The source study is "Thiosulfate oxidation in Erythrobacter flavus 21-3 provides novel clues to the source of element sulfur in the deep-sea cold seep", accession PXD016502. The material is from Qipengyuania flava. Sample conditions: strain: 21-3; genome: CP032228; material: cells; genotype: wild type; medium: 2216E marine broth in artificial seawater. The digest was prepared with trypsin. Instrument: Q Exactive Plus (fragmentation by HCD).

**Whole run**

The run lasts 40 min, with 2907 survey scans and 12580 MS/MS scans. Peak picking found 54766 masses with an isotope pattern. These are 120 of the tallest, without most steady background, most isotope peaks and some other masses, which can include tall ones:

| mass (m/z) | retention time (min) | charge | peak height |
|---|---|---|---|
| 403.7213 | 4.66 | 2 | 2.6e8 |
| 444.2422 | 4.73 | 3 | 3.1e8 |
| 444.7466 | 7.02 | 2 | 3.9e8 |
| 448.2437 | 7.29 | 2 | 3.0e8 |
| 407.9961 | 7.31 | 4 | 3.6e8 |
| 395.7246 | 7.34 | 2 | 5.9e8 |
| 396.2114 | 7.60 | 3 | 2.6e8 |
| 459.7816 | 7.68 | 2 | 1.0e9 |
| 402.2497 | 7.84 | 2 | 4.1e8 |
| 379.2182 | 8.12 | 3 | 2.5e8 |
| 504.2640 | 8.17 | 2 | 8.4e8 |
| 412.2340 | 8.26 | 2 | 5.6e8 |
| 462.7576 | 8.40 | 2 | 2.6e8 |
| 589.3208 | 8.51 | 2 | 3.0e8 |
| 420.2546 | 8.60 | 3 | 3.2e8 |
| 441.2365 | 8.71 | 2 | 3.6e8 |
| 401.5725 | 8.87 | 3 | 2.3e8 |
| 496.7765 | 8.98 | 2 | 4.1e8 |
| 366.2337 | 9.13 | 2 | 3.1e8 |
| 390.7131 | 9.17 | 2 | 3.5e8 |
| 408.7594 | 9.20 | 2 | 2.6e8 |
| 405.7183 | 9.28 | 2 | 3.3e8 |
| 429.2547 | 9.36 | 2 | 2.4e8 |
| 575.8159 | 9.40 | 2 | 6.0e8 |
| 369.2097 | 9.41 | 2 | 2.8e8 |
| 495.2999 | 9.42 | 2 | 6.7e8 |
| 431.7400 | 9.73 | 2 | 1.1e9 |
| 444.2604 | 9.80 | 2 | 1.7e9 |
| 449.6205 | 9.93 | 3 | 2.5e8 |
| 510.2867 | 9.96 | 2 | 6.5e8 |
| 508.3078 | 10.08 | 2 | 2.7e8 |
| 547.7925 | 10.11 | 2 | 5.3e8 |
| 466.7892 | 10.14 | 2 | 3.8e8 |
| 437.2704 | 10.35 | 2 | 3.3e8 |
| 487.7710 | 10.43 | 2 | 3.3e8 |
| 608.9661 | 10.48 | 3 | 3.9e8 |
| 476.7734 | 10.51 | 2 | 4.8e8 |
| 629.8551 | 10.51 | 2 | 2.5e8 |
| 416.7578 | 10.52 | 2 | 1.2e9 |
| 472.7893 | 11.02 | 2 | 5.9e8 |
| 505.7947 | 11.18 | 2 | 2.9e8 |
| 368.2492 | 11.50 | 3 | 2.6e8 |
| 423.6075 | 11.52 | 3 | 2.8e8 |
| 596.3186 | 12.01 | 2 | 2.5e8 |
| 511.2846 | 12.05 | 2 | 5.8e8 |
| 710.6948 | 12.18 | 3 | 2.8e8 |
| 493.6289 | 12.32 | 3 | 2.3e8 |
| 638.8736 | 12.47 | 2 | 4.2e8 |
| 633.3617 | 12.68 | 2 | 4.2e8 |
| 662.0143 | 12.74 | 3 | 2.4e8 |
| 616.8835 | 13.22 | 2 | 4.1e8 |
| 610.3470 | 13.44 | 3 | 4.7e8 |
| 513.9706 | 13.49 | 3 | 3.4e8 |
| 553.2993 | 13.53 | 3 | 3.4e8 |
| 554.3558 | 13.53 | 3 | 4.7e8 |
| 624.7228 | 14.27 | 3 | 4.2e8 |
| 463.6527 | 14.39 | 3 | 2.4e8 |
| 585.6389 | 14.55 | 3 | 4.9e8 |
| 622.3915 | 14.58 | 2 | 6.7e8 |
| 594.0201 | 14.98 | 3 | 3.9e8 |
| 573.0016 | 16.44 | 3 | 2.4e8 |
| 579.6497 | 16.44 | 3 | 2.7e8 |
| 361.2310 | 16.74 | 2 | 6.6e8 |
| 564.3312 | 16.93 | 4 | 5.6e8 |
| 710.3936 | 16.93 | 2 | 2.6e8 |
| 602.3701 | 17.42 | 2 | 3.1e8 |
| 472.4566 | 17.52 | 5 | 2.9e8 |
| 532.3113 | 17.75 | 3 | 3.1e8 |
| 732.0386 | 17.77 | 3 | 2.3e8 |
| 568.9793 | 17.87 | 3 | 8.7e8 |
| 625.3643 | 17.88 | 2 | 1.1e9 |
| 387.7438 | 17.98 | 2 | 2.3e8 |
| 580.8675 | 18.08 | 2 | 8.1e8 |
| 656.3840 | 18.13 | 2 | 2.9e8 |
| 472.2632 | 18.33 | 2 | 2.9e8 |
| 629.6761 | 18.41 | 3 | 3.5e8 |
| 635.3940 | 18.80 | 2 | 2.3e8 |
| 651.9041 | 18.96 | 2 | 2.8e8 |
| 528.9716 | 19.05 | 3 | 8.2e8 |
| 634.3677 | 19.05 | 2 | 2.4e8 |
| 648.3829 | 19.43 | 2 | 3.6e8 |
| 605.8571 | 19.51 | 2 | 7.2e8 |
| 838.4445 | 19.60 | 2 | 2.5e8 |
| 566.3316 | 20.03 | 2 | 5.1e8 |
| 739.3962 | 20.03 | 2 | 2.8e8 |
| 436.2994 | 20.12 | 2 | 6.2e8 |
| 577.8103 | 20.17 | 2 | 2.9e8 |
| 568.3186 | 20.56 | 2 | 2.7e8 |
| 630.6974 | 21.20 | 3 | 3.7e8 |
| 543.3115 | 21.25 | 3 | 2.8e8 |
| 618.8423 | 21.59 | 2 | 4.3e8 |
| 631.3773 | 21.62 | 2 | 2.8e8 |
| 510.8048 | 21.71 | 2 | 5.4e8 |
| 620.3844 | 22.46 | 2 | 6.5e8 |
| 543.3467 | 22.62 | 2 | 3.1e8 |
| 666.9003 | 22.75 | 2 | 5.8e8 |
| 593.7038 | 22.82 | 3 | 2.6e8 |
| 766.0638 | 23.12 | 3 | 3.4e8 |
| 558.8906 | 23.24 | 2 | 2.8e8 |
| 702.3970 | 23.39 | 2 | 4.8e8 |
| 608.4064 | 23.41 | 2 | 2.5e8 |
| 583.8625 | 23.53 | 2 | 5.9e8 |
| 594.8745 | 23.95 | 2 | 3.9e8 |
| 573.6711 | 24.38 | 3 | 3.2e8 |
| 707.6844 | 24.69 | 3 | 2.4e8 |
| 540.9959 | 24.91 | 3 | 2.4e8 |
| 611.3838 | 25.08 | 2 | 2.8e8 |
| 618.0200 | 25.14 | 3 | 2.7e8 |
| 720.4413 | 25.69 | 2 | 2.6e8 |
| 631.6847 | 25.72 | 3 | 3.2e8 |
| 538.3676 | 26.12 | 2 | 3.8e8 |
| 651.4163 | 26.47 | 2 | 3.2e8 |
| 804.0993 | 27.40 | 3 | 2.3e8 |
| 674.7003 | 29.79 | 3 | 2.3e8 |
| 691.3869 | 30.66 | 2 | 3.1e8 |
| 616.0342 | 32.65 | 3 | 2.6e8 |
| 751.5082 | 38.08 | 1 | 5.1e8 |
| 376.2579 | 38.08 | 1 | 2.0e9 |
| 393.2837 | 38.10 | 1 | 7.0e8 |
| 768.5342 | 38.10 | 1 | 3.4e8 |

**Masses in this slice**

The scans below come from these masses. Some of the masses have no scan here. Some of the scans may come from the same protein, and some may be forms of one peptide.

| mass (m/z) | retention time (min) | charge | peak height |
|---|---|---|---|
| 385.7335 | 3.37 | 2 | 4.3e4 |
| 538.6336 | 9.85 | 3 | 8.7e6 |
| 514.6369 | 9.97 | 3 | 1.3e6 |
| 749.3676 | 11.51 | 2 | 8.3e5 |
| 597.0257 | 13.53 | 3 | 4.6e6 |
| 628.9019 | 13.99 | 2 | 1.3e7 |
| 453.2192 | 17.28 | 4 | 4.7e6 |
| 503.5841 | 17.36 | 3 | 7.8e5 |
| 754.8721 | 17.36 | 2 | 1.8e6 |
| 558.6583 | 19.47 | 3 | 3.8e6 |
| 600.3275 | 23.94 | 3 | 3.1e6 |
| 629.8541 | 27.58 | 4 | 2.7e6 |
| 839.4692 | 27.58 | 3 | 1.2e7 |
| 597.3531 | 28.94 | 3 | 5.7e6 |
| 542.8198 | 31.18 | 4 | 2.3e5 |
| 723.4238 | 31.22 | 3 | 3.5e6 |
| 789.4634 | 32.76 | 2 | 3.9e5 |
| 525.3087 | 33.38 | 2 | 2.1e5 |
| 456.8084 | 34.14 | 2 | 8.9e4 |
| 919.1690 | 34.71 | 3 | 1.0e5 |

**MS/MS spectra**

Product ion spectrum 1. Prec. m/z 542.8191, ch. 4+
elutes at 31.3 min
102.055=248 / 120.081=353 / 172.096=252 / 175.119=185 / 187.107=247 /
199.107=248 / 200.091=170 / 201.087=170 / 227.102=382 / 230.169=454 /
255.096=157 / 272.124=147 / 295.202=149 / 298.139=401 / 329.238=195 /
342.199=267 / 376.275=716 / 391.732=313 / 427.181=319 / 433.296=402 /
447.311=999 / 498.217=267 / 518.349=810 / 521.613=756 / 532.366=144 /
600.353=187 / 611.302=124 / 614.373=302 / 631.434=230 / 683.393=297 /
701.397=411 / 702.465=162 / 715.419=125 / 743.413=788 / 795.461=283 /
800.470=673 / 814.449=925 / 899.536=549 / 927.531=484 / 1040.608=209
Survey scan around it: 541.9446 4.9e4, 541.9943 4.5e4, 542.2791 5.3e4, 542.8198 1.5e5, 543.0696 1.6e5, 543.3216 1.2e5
Fragment matches:
- imm E, 102.055
- PE-CO internal, 199.107
- AE internal, 201.087
- PE internal, 227.102
- cleaved tag, 230.169
- AEA internal, 272.124
- PEA internal, 298.139
- b1, 329.238
- y1, 376.275
- PEAE internal, 427.181
- y2, 447.311
- PEAEA internal, 498.217
- y3, 518.349
- PEAEAL internal, 611.302
- b4, 614.373
- y4, 631.434
- y5, 702.465
- a5, 715.419
- b5, 743.413
- b6, 814.449
- a7, 899.536
- b7, 927.531
- b8, 1040.608
ID: (tmt)-VVDAEALLPEAEALAAK(tmt) (very high, 99%)

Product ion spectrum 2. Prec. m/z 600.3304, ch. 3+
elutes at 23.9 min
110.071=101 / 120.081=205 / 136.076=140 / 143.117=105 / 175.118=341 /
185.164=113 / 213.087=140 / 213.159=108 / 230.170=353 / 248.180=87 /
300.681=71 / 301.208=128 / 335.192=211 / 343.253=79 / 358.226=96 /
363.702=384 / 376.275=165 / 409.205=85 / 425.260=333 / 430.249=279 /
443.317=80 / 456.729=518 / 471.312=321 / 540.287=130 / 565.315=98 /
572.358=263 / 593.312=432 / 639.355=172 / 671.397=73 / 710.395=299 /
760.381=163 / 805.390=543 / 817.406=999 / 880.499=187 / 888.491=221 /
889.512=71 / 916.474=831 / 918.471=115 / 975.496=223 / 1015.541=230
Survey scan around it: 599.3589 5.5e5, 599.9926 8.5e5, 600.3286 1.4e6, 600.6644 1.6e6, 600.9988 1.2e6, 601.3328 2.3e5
Fragment matches:
- imm H, 110.071
- imm Y, 136.076
- y1, 175.118
- cleaved tag, 230.170
- b1, 301.208
- y3, 425.260
- b2, 430.249
- y4, 540.287
- a3, 565.315
- b3, 593.312
- y5, 639.355
- y6, 710.395
- b5, 805.390
- y8, 880.499
- b6, 918.471
- b7, 975.496
ID: (tmt)-AEYPDLGLAVDHLR as its M+1 isotope (very high, 99%)

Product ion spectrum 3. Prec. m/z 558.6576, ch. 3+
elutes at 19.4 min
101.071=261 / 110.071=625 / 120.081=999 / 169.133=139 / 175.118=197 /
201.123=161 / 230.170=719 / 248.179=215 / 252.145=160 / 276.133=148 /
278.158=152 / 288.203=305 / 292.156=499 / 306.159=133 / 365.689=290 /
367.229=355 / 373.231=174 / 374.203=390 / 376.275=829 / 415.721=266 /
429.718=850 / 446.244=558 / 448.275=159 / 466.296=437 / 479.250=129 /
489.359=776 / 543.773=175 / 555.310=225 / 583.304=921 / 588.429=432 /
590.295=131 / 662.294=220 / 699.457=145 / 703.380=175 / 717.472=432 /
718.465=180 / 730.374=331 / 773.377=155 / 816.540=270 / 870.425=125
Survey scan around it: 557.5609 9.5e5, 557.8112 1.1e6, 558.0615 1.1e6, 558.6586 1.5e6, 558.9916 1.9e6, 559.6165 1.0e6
Fragment matches:
- imm Q, 101.071
- imm H, 110.071
- imm F, 120.081
- cleaved tag, 230.170
- FQ internal, 276.133
- b3(2+), 292.156
- b4(2+), 365.689
- y1, 376.275
- b5(2+), 429.718
- b2, 446.244
- b6(2+), 479.250
- y2, 489.359
- b7(2+), 543.773
- a3, 555.310
- b3, 583.304
- y3, 588.429
- y4-H2O, 699.457
- y4, 717.472
- b4, 730.374
- y5, 816.540
ID: (tmt)-SEHFQVEVLK(tmt) (very high, 99%)

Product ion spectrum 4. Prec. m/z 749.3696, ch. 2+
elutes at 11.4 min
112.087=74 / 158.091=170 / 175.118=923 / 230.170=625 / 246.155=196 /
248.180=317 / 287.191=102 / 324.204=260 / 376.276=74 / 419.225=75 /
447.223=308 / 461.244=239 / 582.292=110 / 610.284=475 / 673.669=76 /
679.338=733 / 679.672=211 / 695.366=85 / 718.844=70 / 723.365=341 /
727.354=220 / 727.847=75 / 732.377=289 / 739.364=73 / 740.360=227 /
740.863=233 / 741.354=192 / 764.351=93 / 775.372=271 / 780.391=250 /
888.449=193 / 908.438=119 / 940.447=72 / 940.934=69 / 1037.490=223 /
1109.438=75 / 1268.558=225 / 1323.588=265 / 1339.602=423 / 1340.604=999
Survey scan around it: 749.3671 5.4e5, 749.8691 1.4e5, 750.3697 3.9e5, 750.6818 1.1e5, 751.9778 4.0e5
Fragment matches:
- imm R-NH3, 112.087
- y1-NH3, 158.091
- y1, 175.118
- cleaved tag, 230.170
- y2, 246.155
- b1, 287.191
- a2, 419.225
- b2, 447.223
- y4, 461.244
- a3, 582.292
- b3, 610.284
- b4, 723.365
- p-H2O(2+), 740.360
- p-NH3(2+), 740.863
- y7, 775.372
- b5, 780.391
- y8, 888.449
- b6, 908.438
- b7, 1037.490
ID: (tmt)-GC(cam)YIGQENTAR (very high, 99%)

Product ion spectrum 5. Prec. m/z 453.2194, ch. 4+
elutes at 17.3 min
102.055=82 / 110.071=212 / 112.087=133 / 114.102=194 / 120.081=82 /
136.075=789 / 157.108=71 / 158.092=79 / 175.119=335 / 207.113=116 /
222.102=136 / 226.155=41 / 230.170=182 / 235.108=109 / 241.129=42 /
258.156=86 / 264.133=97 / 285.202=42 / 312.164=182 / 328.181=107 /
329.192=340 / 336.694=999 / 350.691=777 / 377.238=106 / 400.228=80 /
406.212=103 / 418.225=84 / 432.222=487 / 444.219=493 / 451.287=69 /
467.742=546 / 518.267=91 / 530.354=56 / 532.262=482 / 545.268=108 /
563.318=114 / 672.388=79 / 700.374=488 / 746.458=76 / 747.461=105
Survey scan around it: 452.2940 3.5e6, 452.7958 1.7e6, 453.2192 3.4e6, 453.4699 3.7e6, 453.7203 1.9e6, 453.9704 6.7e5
Fragment matches: -
ID: unknown

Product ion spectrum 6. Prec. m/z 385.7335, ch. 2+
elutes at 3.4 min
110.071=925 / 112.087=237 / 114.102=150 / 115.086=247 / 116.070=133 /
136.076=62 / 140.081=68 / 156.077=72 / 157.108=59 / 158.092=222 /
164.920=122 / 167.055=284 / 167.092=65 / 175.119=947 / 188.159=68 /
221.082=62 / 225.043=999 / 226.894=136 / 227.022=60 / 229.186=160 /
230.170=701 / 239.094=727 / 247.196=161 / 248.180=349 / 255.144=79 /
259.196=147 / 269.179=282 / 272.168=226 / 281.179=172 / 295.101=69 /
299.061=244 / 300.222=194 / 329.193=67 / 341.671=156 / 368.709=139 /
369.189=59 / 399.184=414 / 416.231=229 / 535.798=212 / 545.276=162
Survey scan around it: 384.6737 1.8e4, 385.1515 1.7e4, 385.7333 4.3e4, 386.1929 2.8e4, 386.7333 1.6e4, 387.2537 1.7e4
Fragment matches: -
ID: unknown

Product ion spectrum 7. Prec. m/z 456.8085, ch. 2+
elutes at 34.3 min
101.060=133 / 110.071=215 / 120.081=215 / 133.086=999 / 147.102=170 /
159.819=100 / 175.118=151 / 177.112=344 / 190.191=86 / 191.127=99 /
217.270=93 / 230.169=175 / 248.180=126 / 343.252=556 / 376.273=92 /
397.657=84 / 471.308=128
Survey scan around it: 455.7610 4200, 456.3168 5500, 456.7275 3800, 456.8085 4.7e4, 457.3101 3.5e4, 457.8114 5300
Fragment matches: -
ID: unassigned

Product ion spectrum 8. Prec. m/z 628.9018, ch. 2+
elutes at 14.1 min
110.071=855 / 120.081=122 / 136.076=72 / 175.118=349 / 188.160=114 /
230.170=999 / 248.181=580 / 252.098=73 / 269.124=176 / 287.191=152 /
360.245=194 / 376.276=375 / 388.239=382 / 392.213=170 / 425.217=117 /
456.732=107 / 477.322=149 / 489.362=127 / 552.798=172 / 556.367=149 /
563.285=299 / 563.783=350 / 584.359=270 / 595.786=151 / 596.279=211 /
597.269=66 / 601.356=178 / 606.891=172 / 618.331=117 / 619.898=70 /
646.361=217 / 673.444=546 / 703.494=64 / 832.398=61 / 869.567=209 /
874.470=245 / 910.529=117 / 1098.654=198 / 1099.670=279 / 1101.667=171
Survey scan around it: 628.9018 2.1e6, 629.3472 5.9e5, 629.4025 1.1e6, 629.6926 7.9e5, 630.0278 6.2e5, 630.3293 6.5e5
Fragment matches:
- cleaved tag, 230.170
- b1, 287.191
- a2, 360.245
- y1, 376.276
- b2, 388.239
- y2, 477.322
- a4, 556.367
- b4, 584.359
- p-H2O(2+), 619.898
- y4, 673.444
- y6, 869.567
ID: (tmt)-GTPVPVTK(tmt) (moderate, 75%)

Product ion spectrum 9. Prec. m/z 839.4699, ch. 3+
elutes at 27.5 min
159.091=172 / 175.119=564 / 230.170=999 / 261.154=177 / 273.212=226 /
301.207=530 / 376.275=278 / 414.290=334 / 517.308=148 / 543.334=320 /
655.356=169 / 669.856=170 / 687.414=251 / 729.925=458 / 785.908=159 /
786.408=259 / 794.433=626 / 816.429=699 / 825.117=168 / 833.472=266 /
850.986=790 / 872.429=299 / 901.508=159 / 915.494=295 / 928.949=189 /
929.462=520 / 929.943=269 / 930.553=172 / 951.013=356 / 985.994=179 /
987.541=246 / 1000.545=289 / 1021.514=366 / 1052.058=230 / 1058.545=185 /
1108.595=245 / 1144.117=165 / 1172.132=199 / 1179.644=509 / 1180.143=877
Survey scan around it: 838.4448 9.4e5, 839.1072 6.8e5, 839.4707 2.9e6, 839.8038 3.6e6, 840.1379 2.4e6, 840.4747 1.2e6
Fragment matches:
- y1, 175.119
- cleaved tag, 230.170
- a1, 273.212
- b1, 301.207
- b2, 414.290
- y5, 517.308
- b3, 543.334
- y7, 687.414
- y12(2+), 729.925
- b11(2+), 794.433
- b6, 816.429
- p-H2O(3+), 833.472
- b13(2+), 915.494
- b14(2+), 951.013
- y17(2+), 987.541
- b15(2+), 1000.545
- y18(2+), 1052.058
- b8, 1058.545
- y19(2+), 1108.595
ID: (tmt)-AIEGTDLEGK(tmt)DLEAVIASAR (very high, 99%)

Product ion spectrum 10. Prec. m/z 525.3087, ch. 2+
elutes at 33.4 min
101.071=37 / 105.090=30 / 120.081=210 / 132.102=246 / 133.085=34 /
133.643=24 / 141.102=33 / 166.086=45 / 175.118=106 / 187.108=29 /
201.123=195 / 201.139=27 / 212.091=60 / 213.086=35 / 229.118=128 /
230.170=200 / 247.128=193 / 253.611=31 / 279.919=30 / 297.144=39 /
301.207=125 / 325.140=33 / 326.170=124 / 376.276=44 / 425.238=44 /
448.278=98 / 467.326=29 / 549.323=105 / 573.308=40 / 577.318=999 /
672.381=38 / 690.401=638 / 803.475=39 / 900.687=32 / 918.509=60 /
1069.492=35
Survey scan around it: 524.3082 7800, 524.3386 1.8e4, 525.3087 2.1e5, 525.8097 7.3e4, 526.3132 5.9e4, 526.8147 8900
Fragment matches:
- imm F, 120.081
- y1, 132.102
- y2-H2O, 229.118
- cleaved tag, 230.170
- y2, 247.128
- b1, 301.207
- b2, 448.278
- a3, 549.323
- b3, 577.318
- b4, 690.401
- b6, 918.509
ID: (tmt)-AFELIDL (very high, 99%)

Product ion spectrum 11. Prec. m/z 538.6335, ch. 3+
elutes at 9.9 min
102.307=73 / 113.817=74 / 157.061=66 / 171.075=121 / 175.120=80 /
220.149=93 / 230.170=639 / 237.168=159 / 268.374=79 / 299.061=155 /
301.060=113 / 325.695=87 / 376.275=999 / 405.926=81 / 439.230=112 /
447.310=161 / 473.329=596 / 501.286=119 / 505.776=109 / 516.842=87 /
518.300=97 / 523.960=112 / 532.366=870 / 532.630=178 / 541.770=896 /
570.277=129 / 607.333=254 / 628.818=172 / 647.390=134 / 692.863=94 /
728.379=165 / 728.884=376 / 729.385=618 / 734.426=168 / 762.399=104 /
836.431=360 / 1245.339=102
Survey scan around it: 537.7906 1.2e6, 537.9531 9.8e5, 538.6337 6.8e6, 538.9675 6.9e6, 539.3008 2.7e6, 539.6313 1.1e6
Fragment matches:
- cleaved tag, 230.170
- y1, 376.275
- y3, 532.366
- p-H2O(3+), 532.630
- b7(2+), 541.770
- b8(2+), 570.277
- y4, 647.390
- y5, 734.426
- b4-NH3, 762.399
ID: (tmt)-YRETTSDGVK(tmt) (high, 90%)

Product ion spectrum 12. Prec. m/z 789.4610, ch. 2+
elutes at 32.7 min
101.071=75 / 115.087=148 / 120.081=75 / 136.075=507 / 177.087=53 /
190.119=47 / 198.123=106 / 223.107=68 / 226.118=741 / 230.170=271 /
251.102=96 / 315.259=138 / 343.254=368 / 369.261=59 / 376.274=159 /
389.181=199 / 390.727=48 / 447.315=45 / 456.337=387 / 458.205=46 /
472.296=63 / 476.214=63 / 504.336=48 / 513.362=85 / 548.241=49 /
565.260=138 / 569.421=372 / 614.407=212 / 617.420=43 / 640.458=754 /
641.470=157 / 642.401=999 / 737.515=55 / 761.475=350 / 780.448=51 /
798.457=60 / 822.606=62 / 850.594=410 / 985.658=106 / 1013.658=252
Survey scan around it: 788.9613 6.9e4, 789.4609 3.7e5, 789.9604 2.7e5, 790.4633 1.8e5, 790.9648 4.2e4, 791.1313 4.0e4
Fragment matches:
- imm Q, 101.071
- imm Y, 136.075
- y2, 177.087
- PQ-CO internal, 198.123
- YS-CO internal, 223.107
- PQ internal, 226.118
- cleaved tag, 230.170
- YS internal, 251.102
- a1, 315.259
- b1, 343.254
- YPQ internal, 389.181
- b2, 456.337
- PQYS internal, 476.214
- y5, 565.260
- b3, 569.421
- b4, 640.458
- b5, 737.515
- p-H2O(2+), 780.448
- b6, 850.594
- a7, 985.658
- b7, 1013.658
ID: (tmt)-ILLAPLYPQYSA (very high, 99%)

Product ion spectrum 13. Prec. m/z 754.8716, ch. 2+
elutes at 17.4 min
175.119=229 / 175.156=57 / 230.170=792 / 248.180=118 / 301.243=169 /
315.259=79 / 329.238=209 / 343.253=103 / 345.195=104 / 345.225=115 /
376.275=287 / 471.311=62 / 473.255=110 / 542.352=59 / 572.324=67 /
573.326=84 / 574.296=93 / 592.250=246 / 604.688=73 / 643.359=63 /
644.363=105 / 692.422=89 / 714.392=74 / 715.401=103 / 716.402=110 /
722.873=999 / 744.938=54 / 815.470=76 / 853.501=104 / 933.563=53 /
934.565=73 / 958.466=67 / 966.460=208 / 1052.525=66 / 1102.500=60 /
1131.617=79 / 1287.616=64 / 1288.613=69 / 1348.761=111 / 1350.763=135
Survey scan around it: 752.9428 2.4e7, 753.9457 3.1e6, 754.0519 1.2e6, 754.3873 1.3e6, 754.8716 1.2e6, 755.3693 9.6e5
Fragment matches:
- y1, 175.119
- cleaved tag, 230.170
- a1, 315.259
- b1, 343.253
- b2, 471.311
- b3, 542.352
- y5, 592.250
- p-CH4SO(2+), 722.873
- b6-CH4SO, 853.501
ID: (tmt)-IQALM(ox)DAGC(cam)ER (high, 90%)

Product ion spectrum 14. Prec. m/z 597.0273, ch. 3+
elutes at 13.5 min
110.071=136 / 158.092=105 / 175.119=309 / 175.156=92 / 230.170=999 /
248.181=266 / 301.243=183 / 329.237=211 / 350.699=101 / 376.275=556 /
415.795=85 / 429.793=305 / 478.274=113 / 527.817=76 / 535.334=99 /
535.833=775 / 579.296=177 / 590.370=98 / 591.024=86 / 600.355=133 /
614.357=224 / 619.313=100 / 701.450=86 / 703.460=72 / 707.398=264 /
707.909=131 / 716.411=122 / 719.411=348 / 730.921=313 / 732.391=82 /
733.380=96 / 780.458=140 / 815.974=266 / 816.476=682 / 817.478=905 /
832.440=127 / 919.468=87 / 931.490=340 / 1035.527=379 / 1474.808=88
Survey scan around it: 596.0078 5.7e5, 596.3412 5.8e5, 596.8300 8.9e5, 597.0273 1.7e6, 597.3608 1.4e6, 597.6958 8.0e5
Fragment matches:
- cleaved tag, 230.170
- a1, 301.243
- b1, 329.237
- y1, 376.275
- b4(2+), 429.793
- b6(2+), 535.833
- y3, 590.370
- p-H2O(3+), 591.024
- b7(2+), 600.355
- b9(2+), 707.398
- y4, 719.411
- y9(2+), 730.921
- y6, 931.490
ID: (tmt)-VTAK(tmt)PDEVDK(tmt) (very high, 99%)

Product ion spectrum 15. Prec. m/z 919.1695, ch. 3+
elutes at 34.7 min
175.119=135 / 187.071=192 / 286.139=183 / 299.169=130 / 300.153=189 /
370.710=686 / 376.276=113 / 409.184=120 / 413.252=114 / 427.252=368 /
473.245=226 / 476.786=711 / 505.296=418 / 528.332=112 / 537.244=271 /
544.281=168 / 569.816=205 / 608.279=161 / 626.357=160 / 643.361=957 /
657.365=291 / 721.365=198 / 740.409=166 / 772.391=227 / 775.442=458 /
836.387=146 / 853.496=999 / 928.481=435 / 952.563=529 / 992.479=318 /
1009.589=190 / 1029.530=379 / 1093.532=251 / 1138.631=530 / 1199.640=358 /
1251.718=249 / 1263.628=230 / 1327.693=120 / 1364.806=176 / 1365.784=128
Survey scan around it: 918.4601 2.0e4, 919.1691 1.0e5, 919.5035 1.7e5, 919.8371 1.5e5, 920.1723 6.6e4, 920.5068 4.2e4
Fragment matches:
- y1, 175.119
- GE internal, 187.071
- VGE internal, 286.139
- LQG internal, 299.169
- GEL internal, 300.153
- y3, 409.184
- y5-CH4SO, 473.245
- b3, 528.332
- y5, 537.244
- y6-CH4SO, 544.281
- y6, 608.279
- b4, 643.361
- y7-CH4SO, 657.365
- y7, 721.365
- b5, 740.409
- y8-CH4SO, 772.391
- y8, 836.387
- b6, 853.496
- y10-CH4SO, 928.481
- b7, 952.563
- y10, 992.479
- b8, 1009.589
- y11-CH4SO, 1029.530
- y11, 1093.532
- b9, 1138.631
- y13-CH4SO, 1199.640
- b10, 1251.718
- y13, 1263.628
- y14-CH4SO, 1327.693
- b11, 1364.806
ID: (tmt)-VAQDPLVGELLQGLTGVDLAGASM(ox)R (very high, 99%)

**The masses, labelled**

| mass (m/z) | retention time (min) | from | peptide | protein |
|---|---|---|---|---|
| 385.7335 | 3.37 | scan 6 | unknown | - |
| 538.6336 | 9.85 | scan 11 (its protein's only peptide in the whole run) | (tmt)-YRETTSDGVK(tmt) | Alanine:cation symporter family protein (A0A3T1CGE3) (rests on one peptide) |
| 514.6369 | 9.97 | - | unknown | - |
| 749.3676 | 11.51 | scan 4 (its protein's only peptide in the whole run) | (tmt)-GC(cam)YIGQENTAR | Glycine cleavage system protein T (A0A3T1CHH0) (rests on one peptide) |
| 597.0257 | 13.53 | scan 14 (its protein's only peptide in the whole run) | (tmt)-VTAK(tmt)PDEVDK(tmt) | Insulinase family protein (A0A5P6NA43) (rests on one peptide) |
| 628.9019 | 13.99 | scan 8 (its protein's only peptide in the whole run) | (tmt)-GTPVPVTK(tmt) (uncertain) | AbiV family abortive infection protein (A0A5P6NDP1), if the peptide is right (rests on one peptide) |
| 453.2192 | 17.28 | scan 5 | unknown | - |
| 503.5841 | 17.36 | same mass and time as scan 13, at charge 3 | (tmt)-IQALM(ox)DAGC(cam)ER | hemH |
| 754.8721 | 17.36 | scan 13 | (tmt)-IQALM(ox)DAGC(cam)ER | hemH |
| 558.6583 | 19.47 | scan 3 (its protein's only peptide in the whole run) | (tmt)-SEHFQVEVLK(tmt) | DUF3297 family protein (A0A222EXD7) (rests on one peptide) |
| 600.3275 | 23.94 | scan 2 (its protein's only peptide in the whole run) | (tmt)-AEYPDLGLAVDHLR as its M+1 isotope | Glycine cleavage system protein T (A0A3T1CHH0) (rests on one peptide) |
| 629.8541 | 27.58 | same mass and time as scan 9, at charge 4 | (tmt)-AIEGTDLEGK(tmt)DLEAVIASAR | Superoxide dismutase (A0A3T1CLM9) |
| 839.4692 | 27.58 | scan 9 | (tmt)-AIEGTDLEGK(tmt)DLEAVIASAR | Superoxide dismutase (A0A3T1CLM9) |
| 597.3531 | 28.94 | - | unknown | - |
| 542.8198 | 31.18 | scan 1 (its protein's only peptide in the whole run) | (tmt)-VVDAEALLPEAEALAAK(tmt) | Enoyl-CoA hydratase (A0A3T1CF58) (rests on one peptide) |
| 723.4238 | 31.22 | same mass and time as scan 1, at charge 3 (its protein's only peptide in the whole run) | (tmt)-VVDAEALLPEAEALAAK(tmt) | Enoyl-CoA hydratase (A0A3T1CF58) (rests on one peptide) |
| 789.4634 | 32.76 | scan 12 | (tmt)-ILLAPLYPQYSA | hemH |
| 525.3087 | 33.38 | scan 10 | (tmt)-AFELIDL | Superoxide dismutase (A0A3T1CLM9) |
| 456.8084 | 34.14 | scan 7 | unknown | - |
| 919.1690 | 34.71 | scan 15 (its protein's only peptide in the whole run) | (tmt)-VAQDPLVGELLQGLTGVDLAGASM(ox)R | DUF4197 domain-containing protein (A0A3T1CK87) (rests on one peptide) |

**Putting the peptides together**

- Scans 2 and 4: 2 peptides of Glycine cleavage system protein T (EKJ_12840, A0A3T1CHH0, Qipengyuania flava). These scans cover residues 182-192 and 218-231 of its 253 residues.
- Scans 9 and 10: 2 peptides of Superoxide dismutase (D0Y83_15490, A0A3T1CLM9, Qipengyuania flava). These scans cover residues 2-8 and 42-61 of its 203 residues.
- Scans 12 and 13: 2 peptides of Ferrochelatase (hemH, A0A5P6NF11, Qipengyuania flava). These scans cover residues 126-148 of its 342 residues.